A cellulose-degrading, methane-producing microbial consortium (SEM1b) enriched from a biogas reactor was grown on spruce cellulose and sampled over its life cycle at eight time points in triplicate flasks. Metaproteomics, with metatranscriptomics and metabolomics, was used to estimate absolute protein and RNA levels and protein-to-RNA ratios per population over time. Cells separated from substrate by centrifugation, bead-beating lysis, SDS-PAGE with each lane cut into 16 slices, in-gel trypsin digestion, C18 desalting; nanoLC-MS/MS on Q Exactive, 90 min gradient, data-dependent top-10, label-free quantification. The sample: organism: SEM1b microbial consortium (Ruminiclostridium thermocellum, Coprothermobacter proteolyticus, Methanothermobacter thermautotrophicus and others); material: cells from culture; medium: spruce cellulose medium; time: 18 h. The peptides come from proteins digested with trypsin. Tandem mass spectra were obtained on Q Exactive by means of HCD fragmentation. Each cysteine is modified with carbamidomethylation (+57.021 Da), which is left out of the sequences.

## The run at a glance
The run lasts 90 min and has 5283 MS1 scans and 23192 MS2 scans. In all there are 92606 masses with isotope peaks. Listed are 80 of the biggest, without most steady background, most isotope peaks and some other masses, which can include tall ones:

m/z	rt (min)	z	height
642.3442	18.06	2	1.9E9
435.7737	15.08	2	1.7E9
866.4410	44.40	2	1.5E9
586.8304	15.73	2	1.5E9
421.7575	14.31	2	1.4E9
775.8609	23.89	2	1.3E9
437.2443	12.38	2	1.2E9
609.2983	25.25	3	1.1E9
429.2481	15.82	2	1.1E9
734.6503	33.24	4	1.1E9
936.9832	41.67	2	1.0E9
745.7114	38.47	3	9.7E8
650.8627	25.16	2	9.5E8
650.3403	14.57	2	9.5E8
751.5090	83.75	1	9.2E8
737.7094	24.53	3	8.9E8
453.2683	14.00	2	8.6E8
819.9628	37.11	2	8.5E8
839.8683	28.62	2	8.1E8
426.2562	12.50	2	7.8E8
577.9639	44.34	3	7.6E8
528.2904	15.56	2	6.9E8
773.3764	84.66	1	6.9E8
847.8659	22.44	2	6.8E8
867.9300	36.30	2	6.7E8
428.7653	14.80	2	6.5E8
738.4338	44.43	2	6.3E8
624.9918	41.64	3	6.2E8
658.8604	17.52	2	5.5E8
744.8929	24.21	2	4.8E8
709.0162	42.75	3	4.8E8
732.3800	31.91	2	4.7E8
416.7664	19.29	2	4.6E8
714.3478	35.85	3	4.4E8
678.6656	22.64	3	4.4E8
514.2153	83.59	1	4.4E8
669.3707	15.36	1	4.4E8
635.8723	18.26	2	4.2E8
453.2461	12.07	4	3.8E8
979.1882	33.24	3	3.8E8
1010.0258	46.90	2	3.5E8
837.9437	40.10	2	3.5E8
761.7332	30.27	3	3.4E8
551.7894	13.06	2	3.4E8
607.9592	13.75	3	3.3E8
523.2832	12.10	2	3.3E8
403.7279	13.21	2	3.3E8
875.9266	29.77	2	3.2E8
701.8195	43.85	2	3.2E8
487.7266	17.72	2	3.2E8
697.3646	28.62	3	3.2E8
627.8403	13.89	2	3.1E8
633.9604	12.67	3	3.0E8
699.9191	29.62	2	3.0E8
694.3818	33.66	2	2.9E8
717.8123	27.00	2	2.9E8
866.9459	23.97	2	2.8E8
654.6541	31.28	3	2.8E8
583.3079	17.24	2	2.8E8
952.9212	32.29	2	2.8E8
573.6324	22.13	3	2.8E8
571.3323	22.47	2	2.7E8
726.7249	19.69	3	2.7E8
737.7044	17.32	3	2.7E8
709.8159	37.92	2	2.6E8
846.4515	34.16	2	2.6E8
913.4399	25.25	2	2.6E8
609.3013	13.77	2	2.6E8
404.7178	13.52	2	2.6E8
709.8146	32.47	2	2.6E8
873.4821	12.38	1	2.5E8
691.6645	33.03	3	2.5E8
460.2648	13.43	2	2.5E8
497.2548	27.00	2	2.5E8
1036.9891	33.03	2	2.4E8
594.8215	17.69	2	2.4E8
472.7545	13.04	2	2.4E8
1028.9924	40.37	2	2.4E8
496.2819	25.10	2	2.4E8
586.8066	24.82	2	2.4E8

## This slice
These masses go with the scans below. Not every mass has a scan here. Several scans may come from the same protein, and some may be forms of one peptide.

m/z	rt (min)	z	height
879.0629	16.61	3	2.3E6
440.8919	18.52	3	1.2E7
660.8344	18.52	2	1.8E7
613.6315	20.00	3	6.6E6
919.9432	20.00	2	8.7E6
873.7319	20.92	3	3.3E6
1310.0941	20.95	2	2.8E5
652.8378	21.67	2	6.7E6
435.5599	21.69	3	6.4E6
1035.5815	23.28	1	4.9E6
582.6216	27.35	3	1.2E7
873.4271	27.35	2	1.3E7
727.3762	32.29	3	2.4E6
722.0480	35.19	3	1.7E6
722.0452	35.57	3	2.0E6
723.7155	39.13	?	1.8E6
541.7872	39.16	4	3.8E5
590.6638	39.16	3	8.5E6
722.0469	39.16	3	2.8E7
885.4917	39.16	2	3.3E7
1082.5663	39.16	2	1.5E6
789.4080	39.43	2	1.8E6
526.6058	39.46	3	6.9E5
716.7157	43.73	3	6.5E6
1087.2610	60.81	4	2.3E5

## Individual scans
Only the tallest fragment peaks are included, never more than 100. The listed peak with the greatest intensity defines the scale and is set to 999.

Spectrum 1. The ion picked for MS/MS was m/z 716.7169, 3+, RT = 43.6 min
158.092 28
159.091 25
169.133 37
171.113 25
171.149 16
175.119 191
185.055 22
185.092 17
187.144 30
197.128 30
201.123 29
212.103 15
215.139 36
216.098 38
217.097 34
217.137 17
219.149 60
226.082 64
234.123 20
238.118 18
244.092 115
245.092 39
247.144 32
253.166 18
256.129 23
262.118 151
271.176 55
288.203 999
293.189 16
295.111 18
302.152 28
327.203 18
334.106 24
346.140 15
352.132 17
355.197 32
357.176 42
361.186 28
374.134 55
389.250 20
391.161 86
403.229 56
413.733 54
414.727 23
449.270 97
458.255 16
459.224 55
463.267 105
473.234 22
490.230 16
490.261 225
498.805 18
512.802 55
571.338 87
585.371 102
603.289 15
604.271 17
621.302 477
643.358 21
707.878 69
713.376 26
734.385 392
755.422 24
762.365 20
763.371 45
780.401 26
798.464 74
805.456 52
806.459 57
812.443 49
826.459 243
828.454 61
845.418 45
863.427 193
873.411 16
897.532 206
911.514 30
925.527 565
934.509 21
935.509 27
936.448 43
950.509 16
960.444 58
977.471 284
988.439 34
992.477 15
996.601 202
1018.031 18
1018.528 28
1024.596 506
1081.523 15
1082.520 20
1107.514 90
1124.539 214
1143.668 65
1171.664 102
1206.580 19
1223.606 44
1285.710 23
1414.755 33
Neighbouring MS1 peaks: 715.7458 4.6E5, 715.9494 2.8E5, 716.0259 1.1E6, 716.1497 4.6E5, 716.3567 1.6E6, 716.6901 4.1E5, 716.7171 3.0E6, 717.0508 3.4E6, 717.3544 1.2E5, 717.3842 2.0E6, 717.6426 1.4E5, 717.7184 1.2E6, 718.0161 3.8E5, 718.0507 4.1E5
Leading candidate: LGMLRPSAVVFNELMSDIR
Match probability: 99%
Fragment annotation:
m/z 288.203: y2
m/z 925.527: b9
m/z 1024.596: b10
m/z 621.302: y5
m/z 734.385: y6
m/z 977.471: y8
m/z 826.459: b8
m/z 490.261: y4
m/z 1124.539: y9
m/z 897.532: a9
m/z 996.601: a10
m/z 863.427: y7
m/z 175.119: y1
m/z 262.118: FN internal
m/z 244.092: NE internal
m/z 463.267: b9^2
m/z 1171.664: b11
m/z 1107.514: y9-NH3
m/z 571.338: b5
m/z 391.161: FNE internal
m/z 798.464: a8
m/z 707.878: b13^2
m/z 1143.668: a11
m/z 226.082: NE-H2O internal
m/z 219.149: VF-CO internal
m/z 960.444: y8-NH3
m/z 403.229: y3
m/z 512.802: b10^2
m/z 271.176: y2-NH3
m/z 413.733: b8^2
m/z 845.418: y7-H2O
m/z 1223.606: y10
m/z 357.176: NEL internal
m/z 216.098: NE-CO internal
m/z 1414.755: b13
m/z 355.197: PSAV internal
m/z 247.144: VF internal
m/z 1018.528: y18^2+i
m/z 158.092: y1-NH3
m/z 361.186: VFN internal
m/z 302.152: b3
m/z 780.401: y14-H2O^2
m/z 171.113: b2
m/z 755.422: b7
m/z 334.106: MSD internal
m/z 1285.710: b12
m/z 256.129: PSA internal
m/z 473.234: y4-NH3
m/z 643.358: b12^2
m/z 234.123: FN-CO internal
m/z 1206.580: y10-NH3
m/z 238.118: PSA-H2O internal
m/z 1018.031: y18^2
m/z 604.271: y5-NH3
m/z 185.092: PS internal
m/z 490.230: VFNE internal
m/z 458.255: GMLR internal
m/z 603.289: y5-H2O

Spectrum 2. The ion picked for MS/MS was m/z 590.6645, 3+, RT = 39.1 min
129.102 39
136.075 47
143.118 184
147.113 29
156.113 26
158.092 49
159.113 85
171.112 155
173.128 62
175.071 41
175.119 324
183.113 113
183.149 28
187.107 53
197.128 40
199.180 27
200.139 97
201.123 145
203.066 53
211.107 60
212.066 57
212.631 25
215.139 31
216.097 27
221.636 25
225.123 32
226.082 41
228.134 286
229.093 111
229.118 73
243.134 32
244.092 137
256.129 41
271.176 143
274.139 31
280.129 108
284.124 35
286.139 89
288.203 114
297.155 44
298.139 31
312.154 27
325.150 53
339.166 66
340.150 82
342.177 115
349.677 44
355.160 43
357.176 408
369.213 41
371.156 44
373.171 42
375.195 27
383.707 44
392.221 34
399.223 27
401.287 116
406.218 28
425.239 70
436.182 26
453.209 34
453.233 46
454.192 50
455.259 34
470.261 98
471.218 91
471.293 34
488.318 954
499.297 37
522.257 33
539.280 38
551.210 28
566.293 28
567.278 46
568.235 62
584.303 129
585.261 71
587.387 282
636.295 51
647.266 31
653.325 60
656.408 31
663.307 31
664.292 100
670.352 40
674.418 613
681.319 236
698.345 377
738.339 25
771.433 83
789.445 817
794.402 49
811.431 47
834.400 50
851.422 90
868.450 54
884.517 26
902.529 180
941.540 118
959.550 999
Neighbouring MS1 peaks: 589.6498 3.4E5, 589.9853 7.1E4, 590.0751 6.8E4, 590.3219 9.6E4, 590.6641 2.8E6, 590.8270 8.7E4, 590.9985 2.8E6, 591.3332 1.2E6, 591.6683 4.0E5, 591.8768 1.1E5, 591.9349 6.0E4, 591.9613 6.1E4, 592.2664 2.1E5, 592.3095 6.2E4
Leading candidate: INELNNIGLDSVSILR
Match probability: 99%
Fragment annotation:
m/z 959.550: y9
m/z 488.318: y4
m/z 789.445: y7
m/z 674.418: y6
m/z 357.176: b3
m/z 698.345: b6
m/z 175.119: y1
m/z 228.134: b2
m/z 587.387: y5
m/z 681.319: b6-NH3
m/z 143.118: IG-CO internal
m/z 902.529: y8
m/z 171.112: IG internal
m/z 201.123: SI internal
m/z 271.176: y2-NH3
m/z 244.092: NE internal
m/z 584.303: b5
m/z 941.540: y9-H2O
m/z 401.287: y3
m/z 342.177: LNN internal
m/z 288.203: y2
m/z 183.113: SI-H2O internal
m/z 229.093: NN internal
m/z 470.261: b4
m/z 200.139: a2
m/z 471.218: NELN internal
m/z 851.422: b8-NH3
m/z 286.139: GLD internal
m/z 159.113: SV-CO internal
m/z 771.433: y7-H2O
m/z 340.150: b3-NH3
m/z 229.118: LD internal
m/z 339.166: b3-H2O
m/z 173.128: SI-CO internal
m/z 211.107: b2-NH3
m/z 868.450: b8
m/z 203.066: DS internal
m/z 187.107: SV internal
m/z 794.402: b7-NH3
m/z 158.092: y1-NH3
m/z 811.431: b7
m/z 567.278: b5-NH3
m/z 453.233: b4-NH3
m/z 373.171: GLDS internal
m/z 226.082: NE-H2O internal
m/z 256.129: SVS-H2O internal
m/z 175.071: DS-CO internal
m/z 670.352: a6
m/z 471.293: y4-NH3
m/z 455.259: LNNI internal
m/z 225.123: EL-H2O internal
m/z 243.134: EL internal
m/z 656.408: y6-H2O
m/z 215.139: EL-CO internal
m/z 274.139: SVS internal
m/z 566.293: b5-H2O
m/z 399.223: IGLD internal
m/z 216.097: NE-CO internal
m/z 884.517: y8-H2O

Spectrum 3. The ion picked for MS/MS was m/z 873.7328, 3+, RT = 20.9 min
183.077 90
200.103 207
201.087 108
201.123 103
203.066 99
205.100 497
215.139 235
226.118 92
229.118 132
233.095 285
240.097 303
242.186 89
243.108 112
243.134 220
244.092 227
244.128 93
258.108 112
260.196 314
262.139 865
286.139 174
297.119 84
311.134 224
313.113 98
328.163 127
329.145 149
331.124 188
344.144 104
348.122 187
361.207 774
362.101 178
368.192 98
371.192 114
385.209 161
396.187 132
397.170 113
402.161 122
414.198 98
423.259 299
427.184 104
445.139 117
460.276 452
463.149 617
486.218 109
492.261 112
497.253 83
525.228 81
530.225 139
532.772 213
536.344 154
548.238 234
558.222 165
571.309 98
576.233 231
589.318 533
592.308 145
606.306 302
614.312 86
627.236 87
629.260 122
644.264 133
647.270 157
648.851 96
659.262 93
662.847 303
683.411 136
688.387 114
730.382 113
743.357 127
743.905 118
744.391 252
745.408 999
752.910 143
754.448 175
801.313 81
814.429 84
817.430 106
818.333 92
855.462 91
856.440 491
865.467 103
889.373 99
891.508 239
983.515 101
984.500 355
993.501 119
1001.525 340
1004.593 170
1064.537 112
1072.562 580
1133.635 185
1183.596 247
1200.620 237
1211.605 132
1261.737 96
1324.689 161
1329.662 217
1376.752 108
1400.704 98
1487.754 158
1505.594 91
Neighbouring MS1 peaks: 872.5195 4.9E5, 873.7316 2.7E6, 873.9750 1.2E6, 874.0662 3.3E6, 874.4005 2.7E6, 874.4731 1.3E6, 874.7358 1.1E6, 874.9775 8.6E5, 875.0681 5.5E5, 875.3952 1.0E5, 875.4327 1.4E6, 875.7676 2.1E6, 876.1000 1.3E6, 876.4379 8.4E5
Leading candidate: TMDDIANGASDQAEQAQQGVEVVDK
Match probability: 99%
Fragment annotation:
m/z 745.408: y7
m/z 262.139: y2
m/z 361.207: y3
m/z 463.149: b4
m/z 1072.562: y10
m/z 589.318: y5
m/z 205.100: a2
m/z 856.440: y8-NH3
m/z 460.276: y4
m/z 984.500: y9-NH3
m/z 1001.525: y9
m/z 240.097: EQ-H2O internal
m/z 233.095: b2
m/z 1183.596: y11-NH3
m/z 1200.620: y11
m/z 548.238: a5
m/z 576.233: b5
m/z 244.092: DQ internal
m/z 311.134: QAE-H2O internal
m/z 1329.662: y12
m/z 200.103: QA internal
m/z 331.124: SDQ internal
m/z 348.122: b3
m/z 362.101: MDD internal
m/z 286.139: GVE internal
m/z 558.222: b5-H2O
m/z 385.209: GVEV internal
m/z 647.270: b6
m/z 329.145: QAE internal
m/z 229.118: DI internal
m/z 328.163: QAQ internal
m/z 402.161: ASDQ internal
m/z 629.260: b6-H2O
m/z 445.139: b4-H2O
m/z 688.387: y6
m/z 243.108: ANG internal
m/z 492.261: y9-H2O^2
m/z 258.108: EQ internal
m/z 201.087: AE internal
m/z 344.144: DDI internal
m/z 201.123: DI-CO internal
m/z 983.515: y9-H2O
m/z 203.066: SD internal
m/z 889.373: b9
m/z 414.198: DIAN internal
m/z 1400.704: y13
m/z 571.309: y5-H2O
m/z 313.113: SDQ-H2O internal
m/z 244.128: y2-H2O
m/z 818.333: b8
m/z 855.462: y8-H2O
m/z 183.077: AE-H2O internal
m/z 801.313: b8-NH3

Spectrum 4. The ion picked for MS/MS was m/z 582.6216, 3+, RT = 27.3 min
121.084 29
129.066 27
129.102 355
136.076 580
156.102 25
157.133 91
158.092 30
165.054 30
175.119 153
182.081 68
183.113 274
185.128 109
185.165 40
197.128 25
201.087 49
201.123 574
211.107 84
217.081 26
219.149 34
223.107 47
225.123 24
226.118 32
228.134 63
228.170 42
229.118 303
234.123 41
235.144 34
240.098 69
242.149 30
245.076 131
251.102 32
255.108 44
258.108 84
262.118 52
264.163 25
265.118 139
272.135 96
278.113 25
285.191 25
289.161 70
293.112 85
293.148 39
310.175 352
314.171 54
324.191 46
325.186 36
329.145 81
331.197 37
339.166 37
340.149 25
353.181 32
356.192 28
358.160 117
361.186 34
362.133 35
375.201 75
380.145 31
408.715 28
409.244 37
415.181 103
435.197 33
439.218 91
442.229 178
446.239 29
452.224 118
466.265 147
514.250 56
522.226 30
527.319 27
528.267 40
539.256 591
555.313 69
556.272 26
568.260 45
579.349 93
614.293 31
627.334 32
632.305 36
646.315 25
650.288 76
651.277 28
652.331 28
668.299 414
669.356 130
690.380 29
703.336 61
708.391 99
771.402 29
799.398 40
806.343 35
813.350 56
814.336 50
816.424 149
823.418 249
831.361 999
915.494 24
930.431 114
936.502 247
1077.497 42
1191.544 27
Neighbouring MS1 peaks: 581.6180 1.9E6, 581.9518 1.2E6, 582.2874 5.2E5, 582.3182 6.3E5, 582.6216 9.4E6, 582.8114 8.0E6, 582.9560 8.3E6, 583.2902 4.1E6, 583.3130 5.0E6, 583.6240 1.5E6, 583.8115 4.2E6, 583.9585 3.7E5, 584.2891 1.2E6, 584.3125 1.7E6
Leading candidate: LAEQINFVYESYNR
Match probability: 99%
Fragment annotation:
m/z 831.361: y6
m/z 539.256: y4
m/z 136.076: immonium Y
m/z 668.299: y5
m/z 442.229: b4
m/z 175.119: y1
m/z 816.424: b7
m/z 265.118: YE-CO internal
m/z 669.356: b6
m/z 452.224: y3
m/z 930.431: y7
m/z 185.128: b2
m/z 272.135: y2-NH3
m/z 157.133: a2
m/z 293.112: YE internal
m/z 258.108: EQ internal
m/z 329.145: AEQ internal
m/z 650.288: y5-H2O
m/z 375.201: INF internal
m/z 289.161: y2
m/z 555.313: b5
m/z 240.098: EQ-H2O internal
m/z 228.134: IN internal
m/z 813.350: y6-H2O
m/z 314.171: b3
m/z 262.118: NF internal
m/z 814.336: y6-NH3
m/z 201.087: AE internal
m/z 223.107: SY-CO internal
m/z 1077.497: y8
m/z 234.123: NF-CO internal
m/z 799.398: b7-NH3
m/z 362.133: YES-H2O internal
m/z 361.186: NFV internal
m/z 435.197: y3-NH3
m/z 251.102: SY internal
m/z 380.145: YES internal
m/z 158.092: y1-NH3
m/z 242.149: QI internal
m/z 522.226: y4-NH3
m/z 356.192: QIN internal
m/z 651.277: y5-NH3
m/z 652.331: b6-NH3
m/z 1191.544: y9
m/z 527.319: a5
m/z 217.081: ES internal
m/z 278.113: YN internal
m/z 915.494: b8

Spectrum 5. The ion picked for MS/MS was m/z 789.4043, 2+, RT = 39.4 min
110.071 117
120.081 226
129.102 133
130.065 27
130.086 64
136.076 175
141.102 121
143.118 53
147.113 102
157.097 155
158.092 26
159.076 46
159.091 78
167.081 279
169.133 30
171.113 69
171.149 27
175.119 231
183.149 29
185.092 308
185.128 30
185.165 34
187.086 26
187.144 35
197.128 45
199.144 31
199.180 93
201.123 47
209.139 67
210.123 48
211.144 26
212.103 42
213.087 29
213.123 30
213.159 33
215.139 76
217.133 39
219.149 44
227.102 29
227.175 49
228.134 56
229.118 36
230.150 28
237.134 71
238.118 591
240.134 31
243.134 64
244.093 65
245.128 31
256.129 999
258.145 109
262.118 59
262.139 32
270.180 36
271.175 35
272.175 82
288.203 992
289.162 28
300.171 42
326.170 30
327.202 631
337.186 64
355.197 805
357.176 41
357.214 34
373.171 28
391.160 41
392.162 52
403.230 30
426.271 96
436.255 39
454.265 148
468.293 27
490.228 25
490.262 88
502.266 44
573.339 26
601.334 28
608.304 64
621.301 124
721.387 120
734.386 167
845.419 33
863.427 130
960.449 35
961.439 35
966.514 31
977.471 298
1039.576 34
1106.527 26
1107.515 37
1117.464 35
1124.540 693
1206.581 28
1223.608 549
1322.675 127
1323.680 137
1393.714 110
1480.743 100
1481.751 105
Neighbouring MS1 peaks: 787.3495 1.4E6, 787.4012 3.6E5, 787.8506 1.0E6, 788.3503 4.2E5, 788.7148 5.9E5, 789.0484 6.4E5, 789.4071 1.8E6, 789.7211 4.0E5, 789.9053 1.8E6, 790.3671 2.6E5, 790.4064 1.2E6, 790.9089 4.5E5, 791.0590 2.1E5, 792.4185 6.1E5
Relative to scan 1, the neutral mass is about 570.33 Da lighter. Shared peaks include that scan's y3, y4, y5, y6, y7, y8, y9 and y10. Moved by the same mass: scan 1's b7 to 185.092 (b2 here), b8 to 256.129 (b3 here), b9 to 355.197 (b4 here), b10 to 454.265 (b5 here), b11 to 601.334 (b6 here).
Leading candidate: PSAVVFNELMSDIR
Match probability: 99%
Fragment annotation:
m/z 256.129: b3
m/z 288.203: y2
m/z 355.197: b4
m/z 1124.540: y9
m/z 327.202: a4
m/z 238.118: b3-H2O
m/z 1223.608: y10
m/z 185.092: b2
m/z 977.471: y8
m/z 167.081: b2-H2O
m/z 175.119: y1
m/z 120.081: immonium F
m/z 734.386: y6
m/z 157.097: a2
m/z 454.265: b5
m/z 1323.680: y11+i
m/z 863.427: y7
m/z 1322.675: y11
m/z 621.301: y5
m/z 1393.714: y12
m/z 258.145: SAV internal
m/z 1481.751: y13+i
m/z 1480.743: y13
m/z 426.271: a5
m/z 490.262: y4
m/z 215.139: EL-CO internal
m/z 171.113: AV internal
m/z 244.093: NE internal
m/z 337.186: b4-H2O
m/z 243.134: EL internal
m/z 262.118: FN internal
m/z 228.134: a3
m/z 143.118: AV-CO internal
m/z 201.123: DI-CO internal
m/z 159.076: SA internal
m/z 357.176: NEL internal
m/z 391.160: FNE internal
m/z 436.255: b5-H2O
m/z 1107.515: y9-NH3
m/z 229.118: DI internal
m/z 270.180: AVV internal
m/z 960.449: y8-NH3
m/z 271.175: y2-NH3
m/z 357.214: SAVV internal
m/z 845.419: y7-H2O
m/z 240.134: SAV-H2O internal
m/z 199.144: VV internal
m/z 403.230: y3
m/z 601.334: b6
m/z 1206.581: y10-NH3
m/z 171.149: VV-CO internal
m/z 573.339: a6
m/z 158.092: y1-NH3
m/z 1106.527: y9-H2O
m/z 490.228: VFNE internal

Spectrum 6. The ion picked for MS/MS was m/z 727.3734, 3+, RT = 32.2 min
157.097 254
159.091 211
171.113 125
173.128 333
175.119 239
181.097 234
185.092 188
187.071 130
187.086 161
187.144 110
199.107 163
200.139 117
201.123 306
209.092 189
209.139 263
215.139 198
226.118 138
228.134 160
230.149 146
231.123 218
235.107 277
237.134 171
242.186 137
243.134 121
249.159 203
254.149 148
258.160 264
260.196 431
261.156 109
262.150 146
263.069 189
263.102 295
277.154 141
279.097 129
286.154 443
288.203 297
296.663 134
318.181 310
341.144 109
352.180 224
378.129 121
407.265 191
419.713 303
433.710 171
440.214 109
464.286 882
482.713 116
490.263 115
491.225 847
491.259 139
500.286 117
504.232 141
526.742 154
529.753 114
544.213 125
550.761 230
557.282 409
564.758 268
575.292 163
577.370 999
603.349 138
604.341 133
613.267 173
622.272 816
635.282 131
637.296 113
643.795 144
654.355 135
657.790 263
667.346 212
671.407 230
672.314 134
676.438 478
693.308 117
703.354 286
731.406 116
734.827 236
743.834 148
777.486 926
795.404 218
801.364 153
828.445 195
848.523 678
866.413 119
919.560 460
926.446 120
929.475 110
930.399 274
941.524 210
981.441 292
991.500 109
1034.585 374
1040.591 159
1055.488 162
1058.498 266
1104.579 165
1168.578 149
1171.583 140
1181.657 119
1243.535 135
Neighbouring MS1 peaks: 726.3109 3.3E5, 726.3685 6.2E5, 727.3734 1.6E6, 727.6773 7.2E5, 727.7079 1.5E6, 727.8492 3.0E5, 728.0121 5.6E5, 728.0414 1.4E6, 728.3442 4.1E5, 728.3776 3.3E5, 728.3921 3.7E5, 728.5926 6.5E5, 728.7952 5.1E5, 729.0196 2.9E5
Leading candidate: EPTKHQYDFDAATVIGFLK
Match probability: 90%
Fragment annotation:
m/z 577.370: y5
m/z 777.486: y7
m/z 464.286: y4
m/z 491.225: b8-H2O^2
m/z 622.272: b10-H2O^2
m/z 848.523: y8
m/z 676.438: y6
m/z 919.560: y9
m/z 260.196: y2
m/z 557.282: KHQY internal
m/z 1034.585: y10
m/z 173.128: TV-CO internal
m/z 318.181: IGF internal
m/z 201.123: TV internal
m/z 263.102: DF internal
m/z 981.441: b8-H2O
m/z 703.354: b6-H2O
m/z 235.107: DF-CO internal
m/z 564.758: b9-H2O^2
m/z 657.790: b11-H2O^2
m/z 352.180: b6-H2O^2
m/z 407.265: y3
m/z 209.092: b2-H2O
m/z 433.710: b7-H2O^2
m/z 575.292: b5-H2O
m/z 199.107: a2
m/z 743.834: b13-H2O^2
m/z 230.149: TK internal
m/z 242.186: y2-H2O
m/z 1243.535: b10-H2O
m/z 187.071: DA internal
m/z 279.097: YD internal
m/z 544.213: HQYD internal
m/z 171.113: IG internal
m/z 378.129: DFD internal
m/z 866.413: b7-H2O
m/z 1181.657: y11
m/z 693.308: b12-H2O^2

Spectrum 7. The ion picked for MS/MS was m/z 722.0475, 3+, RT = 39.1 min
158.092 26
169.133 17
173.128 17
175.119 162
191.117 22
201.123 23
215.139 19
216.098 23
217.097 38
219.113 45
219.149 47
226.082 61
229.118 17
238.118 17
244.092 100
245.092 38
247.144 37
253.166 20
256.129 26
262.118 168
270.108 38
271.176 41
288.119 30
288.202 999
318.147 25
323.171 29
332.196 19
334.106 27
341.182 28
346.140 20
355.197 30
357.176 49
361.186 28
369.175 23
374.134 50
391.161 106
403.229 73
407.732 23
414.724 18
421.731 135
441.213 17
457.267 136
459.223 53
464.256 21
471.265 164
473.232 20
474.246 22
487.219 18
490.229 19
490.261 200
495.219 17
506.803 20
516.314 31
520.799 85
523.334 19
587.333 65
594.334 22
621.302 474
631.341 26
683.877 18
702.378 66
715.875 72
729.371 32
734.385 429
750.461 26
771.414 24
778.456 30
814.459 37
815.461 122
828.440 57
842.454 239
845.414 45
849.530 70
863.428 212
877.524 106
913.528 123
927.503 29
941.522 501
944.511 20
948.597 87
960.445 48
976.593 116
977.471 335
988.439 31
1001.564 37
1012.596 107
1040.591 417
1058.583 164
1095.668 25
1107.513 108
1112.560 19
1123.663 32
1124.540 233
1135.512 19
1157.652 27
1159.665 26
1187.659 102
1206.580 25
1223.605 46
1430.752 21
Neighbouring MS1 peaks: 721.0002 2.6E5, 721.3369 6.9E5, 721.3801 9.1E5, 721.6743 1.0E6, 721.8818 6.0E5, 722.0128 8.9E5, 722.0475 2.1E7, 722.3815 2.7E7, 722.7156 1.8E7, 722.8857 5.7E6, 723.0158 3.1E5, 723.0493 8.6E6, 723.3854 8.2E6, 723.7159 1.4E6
Relative to scan 1, the neutral mass is about 15.99 Da heavier. Recurring here: scan 1's y3, y4, y5, y6, y7, y8, y9 and y10. Shifted by that mass, divided by the ion's charge: that scan's b3 to 318.147, b5 to 587.333, b7 to 771.414, b8 to 842.454, b8^2 to 421.731.
Leading candidate: LGM(+15.99)LRPSAVVFNELMSDIR
Match probability: 99%
Fragment annotation:
m/z 288.202: y2
m/z 941.522: b9
m/z 621.302: y5
m/z 734.385: y6
m/z 1040.591: b10
m/z 977.471: y8
m/z 842.454: b8
m/z 1124.540: y9
m/z 863.428: y7
m/z 490.261: y4
m/z 262.118: FN internal
m/z 471.265: b9^2
m/z 175.119: y1
m/z 421.731: b8^2
m/z 913.528: a9
m/z 976.593: b10-CH4SO
m/z 1107.513: y9-NH3
m/z 1012.596: a10
m/z 877.524: b9-CH4SO
m/z 391.161: FNE internal
m/z 1187.659: b11
m/z 244.092: NE internal
m/z 520.799: b10^2
m/z 403.229: y3
m/z 715.875: b13^2
m/z 587.333: b5
m/z 226.082: NE-H2O internal
m/z 357.176: NEL internal
m/z 960.445: y8-NH3
m/z 219.149: VF-CO internal
m/z 1223.605: y10
m/z 845.414: y7-H2O
m/z 271.176: y2-NH3
m/z 814.459: a8
m/z 247.144: VF internal
m/z 1123.663: b11-CH4SO
m/z 355.197: PSAV internal
m/z 778.456: b8-CH4SO
m/z 361.186: VFN internal
m/z 334.106: MSD internal
m/z 256.129: PSA internal
m/z 1159.665: a11
m/z 158.092: y1-NH3
m/z 318.147: b3
m/z 1206.580: y10-NH3
m/z 771.414: b7
m/z 201.123: DI-CO internal
m/z 216.098: NE-CO internal
m/z 474.246: GM(+15.99)LR internal
m/z 594.334: b11^2
m/z 1430.752: b13
m/z 473.232: y4-NH3
m/z 490.229: VFNE internal
m/z 523.334: b5-CH4SO
m/z 229.118: DI internal
m/z 238.118: PSA-H2O internal
Further peaks fit a co-eluting peptide: EGTVGSVIADLVER/2 at m/z 722.89, with b3 288.119, y4 516.314, y5 631.341, y6 702.378, y7 815.461, y9 1001.564, y10 1058.583, y11 1157.652

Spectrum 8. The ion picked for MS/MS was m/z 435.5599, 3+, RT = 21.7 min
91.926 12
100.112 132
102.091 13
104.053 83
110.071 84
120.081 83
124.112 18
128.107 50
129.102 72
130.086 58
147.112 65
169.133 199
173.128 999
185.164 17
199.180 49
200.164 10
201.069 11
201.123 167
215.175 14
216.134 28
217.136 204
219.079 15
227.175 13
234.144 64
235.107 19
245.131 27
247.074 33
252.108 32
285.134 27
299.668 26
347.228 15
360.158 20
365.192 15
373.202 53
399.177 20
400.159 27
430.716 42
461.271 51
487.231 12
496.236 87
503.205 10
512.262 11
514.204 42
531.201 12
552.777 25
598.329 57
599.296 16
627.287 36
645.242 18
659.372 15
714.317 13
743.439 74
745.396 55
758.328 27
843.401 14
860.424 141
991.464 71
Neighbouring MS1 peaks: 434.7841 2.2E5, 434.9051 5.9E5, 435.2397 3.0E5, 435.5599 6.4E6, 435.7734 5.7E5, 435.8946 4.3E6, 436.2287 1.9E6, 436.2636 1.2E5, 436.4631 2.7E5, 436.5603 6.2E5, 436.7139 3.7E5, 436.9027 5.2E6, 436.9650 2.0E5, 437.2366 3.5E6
Leading candidate: SLIMDFHNLSK
Match probability: 99%
Fragment annotation:
m/z 173.128: a2
m/z 217.136: IM-CO internal
m/z 201.123: b2
m/z 860.424: y7
m/z 496.236: y8^2
m/z 110.071: immonium H
m/z 104.053: immonium M
m/z 120.081: immonium F
m/z 129.102: y1-H2O
m/z 991.464: y8
m/z 147.112: y1
m/z 234.144: y2
m/z 130.086: y1-NH3
m/z 598.329: y5
m/z 745.396: y6
m/z 373.202: y6^2
m/z 461.271: y4
m/z 199.180: LI-CO internal
m/z 430.716: y7^2
m/z 514.204: DFHN internal
m/z 247.074: MD internal
m/z 252.108: HN internal
m/z 216.134: y2-H2O
m/z 400.159: DFH internal
m/z 285.134: FH internal
m/z 245.131: IM internal
m/z 299.668: y5^2
m/z 552.777: y9^2
m/z 360.158: IMD internal
m/z 399.177: FHN internal
m/z 219.079: MD-CO internal
m/z 365.192: HNL internal
m/z 347.228: y3
m/z 843.401: y7-NH3
m/z 227.175: LI internal
m/z 531.201: MDFH internal
m/z 487.231: y8-H2O^2
m/z 512.262: FHNL internal

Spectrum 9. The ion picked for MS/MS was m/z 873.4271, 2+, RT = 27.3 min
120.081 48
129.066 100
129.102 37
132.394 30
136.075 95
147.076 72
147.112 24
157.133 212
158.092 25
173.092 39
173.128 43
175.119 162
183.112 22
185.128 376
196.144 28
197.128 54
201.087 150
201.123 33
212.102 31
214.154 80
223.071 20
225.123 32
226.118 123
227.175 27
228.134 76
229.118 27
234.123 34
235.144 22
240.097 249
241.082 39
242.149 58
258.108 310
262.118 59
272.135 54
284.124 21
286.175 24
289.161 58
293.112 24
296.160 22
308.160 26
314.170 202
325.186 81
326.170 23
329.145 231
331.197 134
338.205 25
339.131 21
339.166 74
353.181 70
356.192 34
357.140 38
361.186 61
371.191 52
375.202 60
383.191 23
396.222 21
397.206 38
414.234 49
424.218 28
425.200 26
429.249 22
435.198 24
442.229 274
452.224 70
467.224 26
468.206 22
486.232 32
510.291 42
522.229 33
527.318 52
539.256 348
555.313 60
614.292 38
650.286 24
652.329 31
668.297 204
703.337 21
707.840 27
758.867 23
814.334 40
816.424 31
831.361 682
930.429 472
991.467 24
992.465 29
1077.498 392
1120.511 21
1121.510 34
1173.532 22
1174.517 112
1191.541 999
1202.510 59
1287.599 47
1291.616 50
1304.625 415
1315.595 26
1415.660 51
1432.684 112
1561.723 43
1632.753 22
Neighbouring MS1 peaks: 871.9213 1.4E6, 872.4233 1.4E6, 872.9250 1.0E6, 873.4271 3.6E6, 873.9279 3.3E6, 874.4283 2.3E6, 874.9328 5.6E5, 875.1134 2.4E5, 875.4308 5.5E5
The same neutral mass as scan 4, at another charge and at about the same time. The peaks in common include that scan's y2, y3, y4, y5, y6, y7, y8 and y9.
Leading candidate: LAEQINFVYESYNR
Match probability: 99%
Fragment annotation:
m/z 1191.541: y9
m/z 831.361: y6
m/z 930.429: y7
m/z 1304.625: y10
m/z 1077.498: y8
m/z 185.128: b2
m/z 539.256: y4
m/z 258.108: EQ internal
m/z 442.229: b4
m/z 240.097: EQ-H2O internal
m/z 329.145: AEQ internal
m/z 157.133: a2
m/z 668.297: y5
m/z 314.170: b3
m/z 175.119: y1
m/z 201.087: AE internal
m/z 1432.684: y11
m/z 1174.517: y9-NH3
m/z 136.075: immonium Y
m/z 214.154: QI-CO internal
m/z 228.134: IN internal
m/z 452.224: y3
m/z 353.181: EQI-H2O internal
m/z 361.186: NFV internal
m/z 555.313: b5
m/z 375.202: INF internal
m/z 262.118: NF internal
m/z 242.149: QI internal
m/z 289.161: y2
m/z 272.135: y2-NH3
m/z 371.191: EQI internal
m/z 527.318: a5
m/z 1415.660: y11-NH3
m/z 414.234: a4
m/z 120.081: immonium F
m/z 1287.599: y10-NH3
m/z 1561.723: y12
m/z 814.334: y6-NH3
m/z 173.092: AE-CO internal
m/z 356.192: QIN internal
m/z 234.123: NF-CO internal
m/z 522.229: y4-NH3
m/z 652.329: b6-NH3
m/z 816.424: b7
m/z 424.218: b4-H2O
m/z 707.840: y11-H2O^2
m/z 425.200: b4-NH3
m/z 158.092: y1-NH3
m/z 650.286: y5-H2O
m/z 286.175: a3
m/z 293.112: YE internal
m/z 435.198: y3-NH3
m/z 1632.753: y13
m/z 296.160: b3-H2O
m/z 1173.532: y9-H2O

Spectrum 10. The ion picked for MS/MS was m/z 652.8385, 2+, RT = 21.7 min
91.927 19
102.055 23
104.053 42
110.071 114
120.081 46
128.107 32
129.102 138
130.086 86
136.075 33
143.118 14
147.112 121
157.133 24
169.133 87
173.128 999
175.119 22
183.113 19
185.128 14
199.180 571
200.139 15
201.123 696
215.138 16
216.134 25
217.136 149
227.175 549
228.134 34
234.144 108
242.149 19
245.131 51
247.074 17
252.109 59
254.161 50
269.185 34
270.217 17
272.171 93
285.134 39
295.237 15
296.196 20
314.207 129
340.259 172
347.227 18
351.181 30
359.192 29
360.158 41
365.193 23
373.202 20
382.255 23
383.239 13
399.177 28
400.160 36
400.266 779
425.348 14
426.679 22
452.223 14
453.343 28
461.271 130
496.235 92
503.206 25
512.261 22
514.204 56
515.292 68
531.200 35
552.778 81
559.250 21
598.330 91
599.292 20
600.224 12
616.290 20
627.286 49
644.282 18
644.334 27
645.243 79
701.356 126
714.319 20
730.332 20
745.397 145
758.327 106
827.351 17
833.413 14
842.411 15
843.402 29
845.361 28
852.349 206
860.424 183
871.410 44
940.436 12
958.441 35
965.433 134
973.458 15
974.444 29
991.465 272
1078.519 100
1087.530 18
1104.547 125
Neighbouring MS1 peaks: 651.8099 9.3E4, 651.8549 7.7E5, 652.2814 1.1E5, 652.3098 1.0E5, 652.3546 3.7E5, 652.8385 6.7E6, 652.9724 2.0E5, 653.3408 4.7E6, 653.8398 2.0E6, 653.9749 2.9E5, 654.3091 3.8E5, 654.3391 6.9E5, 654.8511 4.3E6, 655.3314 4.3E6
The same neutral mass as scan 8, at another charge and at about the same time. The peaks in common include scan 8's y4, y5, y6, y6^2, y7, y8, y8^2 and y9^2.
Leading candidate: SLIMDFHNLSK
Match probability: 99%
Fragment annotation:
m/z 173.128: a2
m/z 201.123: b2
m/z 199.180: LI-CO internal
m/z 227.175: LI internal
m/z 991.465: y8
m/z 860.424: y7
m/z 217.136: IM-CO internal
m/z 745.397: y6
m/z 129.102: y1-H2O
m/z 461.271: y4
m/z 314.207: b3
m/z 1104.547: y9
m/z 147.112: y1
m/z 110.071: immonium H
m/z 234.144: y2
m/z 496.235: y8^2
m/z 598.330: y5
m/z 130.086: y1-NH3
m/z 552.778: y9^2
m/z 252.109: HN internal
m/z 514.204: DFHN internal
m/z 245.131: IM internal
m/z 120.081: immonium F
m/z 104.053: immonium M
m/z 360.158: IMD internal
m/z 285.134: FH internal
m/z 400.160: DFH internal
m/z 958.441: b8
m/z 531.200: MDFH internal
m/z 228.134: NL internal
m/z 843.402: y7-NH3
m/z 974.444: y8-NH3
m/z 399.177: FHN internal
m/z 216.134: y2-H2O
m/z 365.193: HNL internal
m/z 512.261: FHNL internal
m/z 373.202: y6^2
m/z 296.196: b3-H2O
m/z 183.113: b2-H2O
m/z 1087.530: y9-NH3
m/z 347.227: y3
m/z 247.074: MD internal
m/z 200.139: NL-CO internal
m/z 973.458: y8-H2O
m/z 842.411: y7-H2O
m/z 452.223: HNLS internal
m/z 940.436: b8-H2O

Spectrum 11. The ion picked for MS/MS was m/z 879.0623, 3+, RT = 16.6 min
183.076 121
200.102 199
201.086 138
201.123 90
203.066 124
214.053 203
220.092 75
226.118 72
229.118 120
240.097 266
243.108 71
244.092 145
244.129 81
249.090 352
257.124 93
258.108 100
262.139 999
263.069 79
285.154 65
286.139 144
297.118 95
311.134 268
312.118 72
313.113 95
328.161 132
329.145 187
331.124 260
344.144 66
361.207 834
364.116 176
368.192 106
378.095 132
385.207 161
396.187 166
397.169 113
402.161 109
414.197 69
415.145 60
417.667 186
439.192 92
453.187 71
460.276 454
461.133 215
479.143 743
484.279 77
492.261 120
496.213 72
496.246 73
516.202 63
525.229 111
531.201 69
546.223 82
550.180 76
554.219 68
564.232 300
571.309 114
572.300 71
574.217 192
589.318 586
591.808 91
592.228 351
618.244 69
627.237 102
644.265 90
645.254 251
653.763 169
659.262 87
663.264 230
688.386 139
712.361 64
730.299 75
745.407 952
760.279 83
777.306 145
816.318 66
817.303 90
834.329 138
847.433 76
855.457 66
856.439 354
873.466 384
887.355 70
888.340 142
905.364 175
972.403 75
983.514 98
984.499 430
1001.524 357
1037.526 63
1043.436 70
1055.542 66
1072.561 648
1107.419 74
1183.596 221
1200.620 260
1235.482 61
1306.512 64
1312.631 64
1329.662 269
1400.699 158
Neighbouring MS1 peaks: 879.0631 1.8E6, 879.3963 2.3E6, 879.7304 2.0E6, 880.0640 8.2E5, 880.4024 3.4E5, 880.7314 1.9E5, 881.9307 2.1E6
Against scan 3, the neutral mass is about 15.99 Da heavier. Recurring here: scan 3's y5, y6, y7, y9, y10, y11, y12 and y13. Shifted by that mass: scan 3's b2 to 249.090, b3 to 364.116, b4 to 479.143, b5 to 592.228, b6 to 663.264.
Leading candidate: TM(+15.99)DDIANGASDQAEQAQQGVEVVDK
Match probability: 99%
Fragment annotation:
m/z 262.139: y2
m/z 745.407: y7
m/z 361.207: y3
m/z 479.143: b4
m/z 1072.561: y10
m/z 589.318: y5
m/z 460.276: y4
m/z 984.499: y9-NH3
m/z 873.466: y8
m/z 1001.524: y9
m/z 856.439: y8-NH3
m/z 249.090: b2
m/z 592.228: b5
m/z 564.232: a5
m/z 1329.662: y12
m/z 311.134: QAE-H2O internal
m/z 240.097: EQ-H2O internal
m/z 331.124: SDQ internal
m/z 1200.620: y11
m/z 645.254: b6-H2O
m/z 663.264: b6
m/z 1183.596: y11-NH3
m/z 461.133: b4-H2O
m/z 200.102: QA internal
m/z 574.217: b5-H2O
m/z 329.145: QAE internal
m/z 364.116: b3
m/z 905.364: b9
m/z 385.207: GVEV internal
m/z 1400.699: y13
m/z 777.306: b7
m/z 244.092: DQ internal
m/z 286.139: GVE internal
m/z 888.340: b9-NH3
m/z 688.386: y6
m/z 834.329: b8
m/z 201.086: AE internal
m/z 328.161: QAQ internal
m/z 378.095: M(+15.99)DD internal
m/z 203.066: SD internal
m/z 183.076: AE-H2O internal
m/z 229.118: DI internal
m/z 492.261: y9-H2O^2
m/z 571.309: y5-H2O
m/z 402.161: ASDQ internal
m/z 258.108: EQ internal
m/z 983.514: y9-H2O
m/z 313.113: SDQ-H2O internal
m/z 257.124: QQ internal
m/z 591.808: y11-H2O^2
m/z 201.123: DI-CO internal
m/z 817.303: b8-NH3
m/z 760.279: b7-NH3
m/z 244.129: y2-H2O
m/z 263.069: M(+15.99)D internal
m/z 1107.419: b11
m/z 243.108: ANG internal
m/z 887.355: b9-H2O
m/z 414.197: DIAN internal
m/z 344.144: DDI internal
m/z 1055.542: y10-NH3
m/z 816.318: b8-H2O
m/z 855.457: y8-H2O
m/z 285.154: QGV internal
m/z 1306.512: b13
m/z 1312.631: y12-NH3
m/z 1235.482: b12
m/z 415.145: b4-CH4SO

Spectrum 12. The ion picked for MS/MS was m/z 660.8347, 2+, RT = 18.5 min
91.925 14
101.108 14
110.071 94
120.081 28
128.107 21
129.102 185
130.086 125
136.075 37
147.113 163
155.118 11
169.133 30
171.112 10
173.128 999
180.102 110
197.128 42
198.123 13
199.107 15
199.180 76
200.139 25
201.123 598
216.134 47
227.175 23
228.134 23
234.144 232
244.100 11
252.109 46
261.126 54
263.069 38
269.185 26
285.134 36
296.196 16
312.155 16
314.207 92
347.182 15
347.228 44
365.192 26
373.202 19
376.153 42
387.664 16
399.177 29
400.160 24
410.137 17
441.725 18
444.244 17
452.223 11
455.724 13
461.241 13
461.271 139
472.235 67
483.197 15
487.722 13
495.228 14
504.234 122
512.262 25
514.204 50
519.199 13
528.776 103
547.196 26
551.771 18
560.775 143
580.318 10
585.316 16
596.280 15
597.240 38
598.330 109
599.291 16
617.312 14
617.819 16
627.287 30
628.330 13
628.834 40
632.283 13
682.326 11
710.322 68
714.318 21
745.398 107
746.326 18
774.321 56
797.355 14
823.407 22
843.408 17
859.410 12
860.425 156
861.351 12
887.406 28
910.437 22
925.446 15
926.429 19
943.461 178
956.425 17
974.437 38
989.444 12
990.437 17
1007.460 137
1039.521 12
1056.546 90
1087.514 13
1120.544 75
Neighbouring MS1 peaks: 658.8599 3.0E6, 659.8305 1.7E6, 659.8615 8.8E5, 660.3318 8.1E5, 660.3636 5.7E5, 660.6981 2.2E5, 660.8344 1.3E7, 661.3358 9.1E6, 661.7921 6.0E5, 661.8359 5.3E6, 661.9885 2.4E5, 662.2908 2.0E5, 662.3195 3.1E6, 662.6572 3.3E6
Compared with scan 10, this peptide measures about 15.99 Da heavier. Recurring here: that scan's y1, y2, y3, y4, y5, y6, y6^2 and y7. Moved by the same mass, divided by the ion's charge: that scan's b8 to 974.437, y8 to 1007.460, y8^2 to 504.234, y9 to 1120.544, y9^2 to 560.775.
Leading candidate: SLIM(+15.99)DFHNLSK
Match probability: 99%
Fragment annotation:
m/z 173.128: a2
m/z 201.123: b2
m/z 234.144: y2
m/z 129.102: y1-H2O
m/z 943.461: y8-CH4SO
m/z 147.113: y1
m/z 860.425: y7
m/z 560.775: y9^2
m/z 461.271: y4
m/z 1007.460: y8
m/z 130.086: y1-NH3
m/z 504.234: y8^2
m/z 598.330: y5
m/z 745.398: y6
m/z 528.776: y9-CH4SO^2
m/z 110.071: immonium H
m/z 314.207: b3
m/z 1056.546: y9-CH4SO
m/z 199.180: LI-CO internal
m/z 1120.544: y9
m/z 472.235: y8-CH4SO^2
m/z 261.126: IM(+15.99) internal
m/z 514.204: DFHN internal
m/z 216.134: y2-H2O
m/z 252.109: HN internal
m/z 347.228: y3
m/z 376.153: IM(+15.99)D internal
m/z 628.834: prec-CH4SO^2
m/z 974.437: b8
m/z 263.069: M(+15.99)D internal
m/z 285.134: FH internal
m/z 399.177: FHN internal
m/z 120.081: immonium F
m/z 365.192: HNL internal
m/z 547.196: M(+15.99)DFH internal
m/z 200.139: NL-CO internal
m/z 512.262: FHNL internal
m/z 400.160: DFH internal
m/z 227.175: LI internal
m/z 228.134: NL internal
m/z 910.437: b8-CH4SO
m/z 373.202: y6^2
m/z 551.771: y9-H2O^2
m/z 990.437: y8-NH3
m/z 444.244: y4-NH3
m/z 410.137: M(+15.99)DF internal
m/z 956.425: b8-H2O
m/z 617.819: y10^2+i
m/z 296.196: b3-H2O
m/z 585.316: y10-CH4SO^2
m/z 617.312: y10^2
m/z 495.228: y8-H2O^2
m/z 101.108: immonium K
m/z 487.722: b8^2
m/z 461.241: b4
m/z 1087.514: b9
m/z 989.444: y8-H2O
m/z 452.223: HNLS internal
m/z 580.318: y5-H2O

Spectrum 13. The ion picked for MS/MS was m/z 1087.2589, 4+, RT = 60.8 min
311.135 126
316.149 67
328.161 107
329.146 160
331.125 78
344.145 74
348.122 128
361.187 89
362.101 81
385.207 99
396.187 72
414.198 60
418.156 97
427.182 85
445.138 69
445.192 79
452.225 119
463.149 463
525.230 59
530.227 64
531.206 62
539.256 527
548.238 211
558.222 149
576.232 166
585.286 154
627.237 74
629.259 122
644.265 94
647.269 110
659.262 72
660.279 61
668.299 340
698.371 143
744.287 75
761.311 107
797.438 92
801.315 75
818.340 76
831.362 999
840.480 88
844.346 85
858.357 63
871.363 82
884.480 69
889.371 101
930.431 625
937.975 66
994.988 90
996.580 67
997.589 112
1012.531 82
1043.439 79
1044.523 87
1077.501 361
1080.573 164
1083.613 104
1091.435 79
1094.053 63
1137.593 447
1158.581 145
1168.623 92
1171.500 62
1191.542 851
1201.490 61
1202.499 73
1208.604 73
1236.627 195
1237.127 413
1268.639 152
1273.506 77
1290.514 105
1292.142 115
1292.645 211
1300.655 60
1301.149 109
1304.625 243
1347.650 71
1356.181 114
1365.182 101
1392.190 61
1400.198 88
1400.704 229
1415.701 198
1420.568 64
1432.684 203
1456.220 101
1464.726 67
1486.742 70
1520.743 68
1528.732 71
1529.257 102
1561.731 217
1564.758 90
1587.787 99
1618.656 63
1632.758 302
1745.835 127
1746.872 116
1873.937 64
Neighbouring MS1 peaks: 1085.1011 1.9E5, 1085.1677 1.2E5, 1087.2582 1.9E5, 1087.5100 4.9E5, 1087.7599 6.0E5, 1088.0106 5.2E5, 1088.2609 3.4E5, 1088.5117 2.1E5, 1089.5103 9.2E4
Relative to scan 3, this peptide measures about 1726.83 Da heavier. Recurring here: scan 3's b3, b4, b5, b6, b8 and b9.
Leading candidate: TMDDIANGASDQAEQAQQGVEVVDKLAEQINFVYESYNR
Match probability: 99%
Fragment annotation:
m/z 831.362: y6
m/z 1191.542: y9
m/z 930.431: y7
m/z 539.256: y4
m/z 463.149: b4
m/z 1237.127: y21^2+i
m/z 1077.501: y8
m/z 668.299: y5
m/z 1632.758: y13
m/z 1304.625: y10
m/z 1400.704: y24^2+i
m/z 1561.731: y12
m/z 548.238: a5
m/z 1292.645: y22-NH3^2+i
m/z 1432.684: y11
m/z 1236.627: y21^2
m/z 576.232: b5
m/z 329.146: QAE internal
m/z 558.222: b5-H2O
m/z 1158.581: y19^2
m/z 348.122: b3
m/z 1745.835: y14
m/z 311.135: QAE-H2O internal
m/z 629.259: b6-H2O
m/z 452.225: y3
m/z 1292.142: y22-NH3^2
m/z 647.269: b6
m/z 1301.149: y22^2+i
m/z 761.311: b7
m/z 328.161: QAQ internal
m/z 1290.514: b13
m/z 889.371: b9
m/z 385.207: GVEV internal
m/z 994.988: y16^2
m/z 361.187: NFV internal
m/z 1400.198: y24^2
m/z 1044.523: y17^2
m/z 871.363: b9-H2O
m/z 362.101: MDD internal
m/z 1091.435: b11
m/z 331.125: SDQ internal
m/z 1273.506: b13-NH3
m/z 818.340: b8
m/z 801.315: b8-NH3
m/z 744.287: b7-NH3
m/z 344.145: DDI internal
m/z 445.138: b4-H2O
m/z 1873.937: y15
m/z 1094.053: y18^2
m/z 1618.656: b16
m/z 414.198: DIAN internal
m/z 1300.655: y22^2

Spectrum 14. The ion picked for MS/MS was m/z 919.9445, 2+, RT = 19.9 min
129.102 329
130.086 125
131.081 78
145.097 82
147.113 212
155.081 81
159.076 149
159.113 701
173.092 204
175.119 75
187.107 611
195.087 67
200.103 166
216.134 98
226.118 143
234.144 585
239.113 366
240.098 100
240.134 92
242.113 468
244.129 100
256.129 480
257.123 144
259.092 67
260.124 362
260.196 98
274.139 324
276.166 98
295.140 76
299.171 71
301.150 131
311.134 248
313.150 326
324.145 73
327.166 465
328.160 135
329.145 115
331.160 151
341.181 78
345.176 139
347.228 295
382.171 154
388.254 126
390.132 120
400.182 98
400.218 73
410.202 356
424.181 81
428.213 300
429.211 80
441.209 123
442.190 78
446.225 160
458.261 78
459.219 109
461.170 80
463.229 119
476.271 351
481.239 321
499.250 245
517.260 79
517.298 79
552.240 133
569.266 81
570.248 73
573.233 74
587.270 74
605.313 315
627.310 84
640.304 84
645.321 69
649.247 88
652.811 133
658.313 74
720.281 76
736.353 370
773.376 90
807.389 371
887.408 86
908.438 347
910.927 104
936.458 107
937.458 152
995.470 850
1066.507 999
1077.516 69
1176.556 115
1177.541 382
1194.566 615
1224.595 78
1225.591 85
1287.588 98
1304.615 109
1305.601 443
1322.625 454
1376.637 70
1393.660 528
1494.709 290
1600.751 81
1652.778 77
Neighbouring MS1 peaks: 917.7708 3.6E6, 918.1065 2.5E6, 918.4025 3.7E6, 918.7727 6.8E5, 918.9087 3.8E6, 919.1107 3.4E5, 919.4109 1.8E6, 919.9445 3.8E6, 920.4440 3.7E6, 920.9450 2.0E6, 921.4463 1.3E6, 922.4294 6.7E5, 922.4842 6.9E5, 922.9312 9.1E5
Leading candidate: SVSATAQQASTAMEEISK
Match probability: 99%
Fragment annotation:
m/z 1066.507: y10
m/z 995.470: y9
m/z 159.113: a2
m/z 1194.566: y11
m/z 187.107: b2
m/z 234.144: y2
m/z 1393.660: y13
m/z 256.129: b3-H2O
m/z 242.113: SAT-H2O internal
m/z 327.166: b4-H2O
m/z 1322.625: y12
m/z 1305.601: y12-NH3
m/z 1177.541: y11-NH3
m/z 807.389: y7
m/z 736.353: y6
m/z 260.124: SAT internal
m/z 476.271: y4
m/z 908.438: y8
m/z 129.102: y1-H2O
m/z 274.139: b3
m/z 605.313: y5
m/z 428.213: b5-H2O
m/z 347.228: y3
m/z 1494.709: y14
m/z 499.250: b6-H2O
m/z 147.113: y1
m/z 173.092: AT internal
m/z 200.103: AQ internal
m/z 446.225: b5
m/z 331.160: SATA internal
m/z 159.076: SA internal
m/z 257.123: QQ internal
m/z 226.118: ATA-H2O internal
m/z 345.176: b4
m/z 328.160: AQQ internal
m/z 652.811: y12-H2O^2
m/z 301.150: TAQ internal
m/z 130.086: y1-NH3
m/z 390.132: MEE internal
m/z 1176.556: y11-H2O
m/z 1304.615: y12-H2O
m/z 244.129: ATA internal
m/z 216.134: y2-H2O
m/z 773.376: b8
m/z 627.310: b7-H2O
m/z 145.097: AT-CO internal
m/z 155.081: AT-H2O internal
m/z 429.211: TAQQ internal
m/z 461.170: AMEE internal
m/z 517.260: b6
m/z 131.081: SA-CO internal
m/z 458.261: y4-H2O
m/z 1652.778: y16
m/z 1376.637: y13-NH3
m/z 645.321: b7
m/z 259.092: EE internal

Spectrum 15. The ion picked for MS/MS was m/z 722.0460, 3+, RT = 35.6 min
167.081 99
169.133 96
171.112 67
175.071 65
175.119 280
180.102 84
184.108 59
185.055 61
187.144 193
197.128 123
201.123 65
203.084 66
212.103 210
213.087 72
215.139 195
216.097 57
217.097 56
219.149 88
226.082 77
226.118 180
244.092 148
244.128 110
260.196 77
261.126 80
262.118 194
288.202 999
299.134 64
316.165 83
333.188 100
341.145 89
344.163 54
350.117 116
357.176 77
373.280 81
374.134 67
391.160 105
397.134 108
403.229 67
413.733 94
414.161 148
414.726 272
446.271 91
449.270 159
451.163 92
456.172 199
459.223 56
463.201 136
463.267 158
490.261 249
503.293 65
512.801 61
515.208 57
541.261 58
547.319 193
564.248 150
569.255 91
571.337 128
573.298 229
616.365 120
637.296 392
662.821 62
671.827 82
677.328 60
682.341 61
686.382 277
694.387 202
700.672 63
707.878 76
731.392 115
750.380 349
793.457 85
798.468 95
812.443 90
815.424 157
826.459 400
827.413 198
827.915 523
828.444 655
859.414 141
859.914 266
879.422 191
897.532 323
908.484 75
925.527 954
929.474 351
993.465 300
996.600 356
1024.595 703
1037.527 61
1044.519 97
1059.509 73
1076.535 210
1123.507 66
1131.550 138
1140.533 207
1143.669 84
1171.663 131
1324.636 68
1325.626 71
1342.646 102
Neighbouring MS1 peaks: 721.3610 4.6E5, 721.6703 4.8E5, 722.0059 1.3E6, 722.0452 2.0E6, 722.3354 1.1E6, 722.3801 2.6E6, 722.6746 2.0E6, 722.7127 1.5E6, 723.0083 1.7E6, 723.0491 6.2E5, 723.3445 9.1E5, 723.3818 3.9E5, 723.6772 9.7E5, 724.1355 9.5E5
Same precursor as scan 7, but 3 min earlier. A modification may sit on another residue here, which would move the fragments between the two sites. The peaks in common include scan 7's y1, y2, y3 and y4.
Leading candidate: LGMLRPSAVVFNELM(+15.99)SDIR
Match probability: 99%
Fragment annotation:
m/z 288.202: y2
m/z 925.527: b9
m/z 1024.595: b10
m/z 826.459: b8
m/z 637.296: y5
m/z 996.600: a10
m/z 750.380: y6
m/z 897.532: a9
m/z 993.465: y8
m/z 175.119: y1
m/z 686.382: y6-CH4SO
m/z 490.261: y4
m/z 573.298: y5-CH4SO
m/z 1076.535: y9-CH4SO
m/z 1140.533: y9
m/z 879.422: y7
m/z 463.267: b9^2
m/z 815.424: y7-CH4SO
m/z 1171.663: b11
m/z 571.337: b5
m/z 391.160: FNE internal
m/z 798.468: a8
m/z 413.733: b8^2
m/z 1143.669: a11
m/z 357.176: NEL internal
m/z 707.878: b13^2
m/z 403.229: y3
m/z 171.112: b2
m/z 1123.507: y9-NH3
m/z 512.801: b10^2

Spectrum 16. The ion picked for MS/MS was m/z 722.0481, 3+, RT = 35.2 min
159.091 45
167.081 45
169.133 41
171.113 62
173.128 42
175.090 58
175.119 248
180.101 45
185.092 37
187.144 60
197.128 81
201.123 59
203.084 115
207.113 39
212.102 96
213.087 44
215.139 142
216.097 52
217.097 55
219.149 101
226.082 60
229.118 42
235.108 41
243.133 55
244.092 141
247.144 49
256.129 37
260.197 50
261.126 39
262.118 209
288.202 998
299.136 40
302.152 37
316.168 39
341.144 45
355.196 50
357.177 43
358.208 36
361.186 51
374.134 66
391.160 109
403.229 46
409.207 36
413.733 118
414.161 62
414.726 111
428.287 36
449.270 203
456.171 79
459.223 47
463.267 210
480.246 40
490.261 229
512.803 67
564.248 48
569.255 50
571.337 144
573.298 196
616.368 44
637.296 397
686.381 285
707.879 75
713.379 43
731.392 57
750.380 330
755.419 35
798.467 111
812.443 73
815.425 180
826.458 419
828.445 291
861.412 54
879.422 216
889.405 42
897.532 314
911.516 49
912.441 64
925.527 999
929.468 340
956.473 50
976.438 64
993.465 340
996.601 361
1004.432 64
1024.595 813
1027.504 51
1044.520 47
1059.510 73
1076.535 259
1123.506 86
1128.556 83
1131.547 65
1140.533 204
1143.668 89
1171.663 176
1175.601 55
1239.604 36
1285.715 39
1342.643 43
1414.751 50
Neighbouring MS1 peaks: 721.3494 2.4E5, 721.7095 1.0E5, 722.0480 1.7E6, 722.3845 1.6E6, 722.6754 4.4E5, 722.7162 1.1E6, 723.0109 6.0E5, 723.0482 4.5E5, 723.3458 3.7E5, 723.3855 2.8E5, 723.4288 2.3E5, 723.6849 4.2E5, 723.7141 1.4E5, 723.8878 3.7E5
The same precursor as scan 7, but 4 min earlier. A modification may sit on another residue here, which would move the fragments between the two sites. Recurring here: that scan's y1, y2, y3 and y4.
Leading candidate: LGMLRPSAVVFNELM(+15.99)SDIR
Match probability: 99%
Fragment annotation:
m/z 925.527: b9
m/z 288.202: y2
m/z 1024.595: b10
m/z 826.458: b8
m/z 637.296: y5
m/z 996.601: a10
m/z 929.468: y8-CH4SO
m/z 993.465: y8
m/z 750.380: y6
m/z 897.532: a9
m/z 686.381: y6-CH4SO
m/z 1076.535: y9-CH4SO
m/z 175.119: y1
m/z 490.261: y4
m/z 879.422: y7
m/z 463.267: b9^2
m/z 262.118: FN internal
m/z 1140.533: y9
m/z 573.298: y5-CH4SO
m/z 815.425: y7-CH4SO
m/z 1171.663: b11
m/z 571.337: b5
m/z 215.139: EL-CO internal
m/z 244.092: NE internal
m/z 413.733: b8^2
m/z 798.467: a8
m/z 391.160: FNE internal
m/z 219.149: VF-CO internal
m/z 1143.668: a11
m/z 1123.506: y9-NH3
m/z 707.879: b13^2
m/z 512.803: b10^2
m/z 976.438: y8-NH3
m/z 171.113: b2
m/z 226.082: NE-H2O internal
m/z 201.123: DI-CO internal
m/z 243.133: EL internal
m/z 1175.601: y10-CH4SO
m/z 861.412: y7-H2O
m/z 216.097: NE-CO internal
m/z 361.186: VFN internal
m/z 355.196: PSAV internal
m/z 1414.751: b13
m/z 247.144: VF internal
m/z 403.229: y3
m/z 167.081: PS-H2O internal
m/z 357.177: NEL internal
m/z 229.118: DI internal
m/z 261.126: LM(+15.99) internal
m/z 1285.715: b12
m/z 302.152: b3
m/z 256.129: PSA internal
m/z 185.092: PS internal
m/z 1239.604: y10
m/z 755.419: b7

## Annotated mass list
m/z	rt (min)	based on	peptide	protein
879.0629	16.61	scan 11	TM(+15.99)DDIANGASDQAEQAQQGVEVVDK	Methyl-accepting chemotaxis sensory transducer (A3DK72)
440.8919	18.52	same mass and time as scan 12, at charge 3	SLIM(+15.99)DFHNLSK	Methyl-accepting chemotaxis sensory transducer (A3DK72)
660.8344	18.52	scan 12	SLIM(+15.99)DFHNLSK	Methyl-accepting chemotaxis sensory transducer (A3DK72)
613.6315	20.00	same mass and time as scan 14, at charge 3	SVSATAQQASTAMEEISK	Methyl-accepting chemotaxis sensory transducer (A3DK72)
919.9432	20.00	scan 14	SVSATAQQASTAMEEISK	Methyl-accepting chemotaxis sensory transducer (A3DK72)
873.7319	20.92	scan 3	TMDDIANGASDQAEQAQQGVEVVDK	Methyl-accepting chemotaxis sensory transducer (A3DK72)
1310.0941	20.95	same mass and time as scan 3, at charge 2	TMDDIANGASDQAEQAQQGVEVVDK	Methyl-accepting chemotaxis sensory transducer (A3DK72)
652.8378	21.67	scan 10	SLIMDFHNLSK	Methyl-accepting chemotaxis sensory transducer (A3DK72)
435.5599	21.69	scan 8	SLIMDFHNLSK	Methyl-accepting chemotaxis sensory transducer (A3DK72)
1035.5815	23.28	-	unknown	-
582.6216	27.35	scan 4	LAEQINFVYESYNR	Methyl-accepting chemotaxis sensory transducer (A3DK72)
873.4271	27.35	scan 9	LAEQINFVYESYNR	Methyl-accepting chemotaxis sensory transducer (A3DK72)
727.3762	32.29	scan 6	EPTKHQYDFDAATVIGFLK	xylA2
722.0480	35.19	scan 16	LGMLRPSAVVFNELM(+15.99)SDIR	Methyl-accepting chemotaxis sensory transducer (A3DK72)
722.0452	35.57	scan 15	LGMLRPSAVVFNELM(+15.99)SDIR	Methyl-accepting chemotaxis sensory transducer (A3DK72)
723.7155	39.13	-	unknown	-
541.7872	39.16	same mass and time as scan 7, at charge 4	LGM(+15.99)LRPSAVVFNELMSDIR	Methyl-accepting chemotaxis sensory transducer (A3DK72)
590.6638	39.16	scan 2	INELNNIGLDSVSILR	Methyl-accepting chemotaxis sensory transducer (A3DK72)
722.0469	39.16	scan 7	LGM(+15.99)LRPSAVVFNELMSDIR	Methyl-accepting chemotaxis sensory transducer (A3DK72)
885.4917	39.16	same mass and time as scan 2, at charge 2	INELNNIGLDSVSILR	Methyl-accepting chemotaxis sensory transducer (A3DK72)
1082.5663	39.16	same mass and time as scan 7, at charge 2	LGM(+15.99)LRPSAVVFNELMSDIR	Methyl-accepting chemotaxis sensory transducer (A3DK72)
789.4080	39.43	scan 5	PSAVVFNELMSDIR	Methyl-accepting chemotaxis sensory transducer (A3DK72)
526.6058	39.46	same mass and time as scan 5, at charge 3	PSAVVFNELMSDIR	Methyl-accepting chemotaxis sensory transducer (A3DK72)
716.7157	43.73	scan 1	LGMLRPSAVVFNELMSDIR	Methyl-accepting chemotaxis sensory transducer (A3DK72)
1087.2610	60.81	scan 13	TMDDIANGASDQAEQAQQGVEVVDKLAEQINFVYESYNR	Methyl-accepting chemotaxis sensory transducer (A3DK72)

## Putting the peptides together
- Scans 1, 2, 3, 4, 5, 7, 8, 9, 10, 11, 12, 13, 14, 15 and 16: 8 peptides of Methyl-accepting chemotaxis sensory transducer (Cthe_3156, A3DK72, Acetivibrio thermocellus). These scans cover residues 88-117, 125-181 and 189-204 of its 416 residues.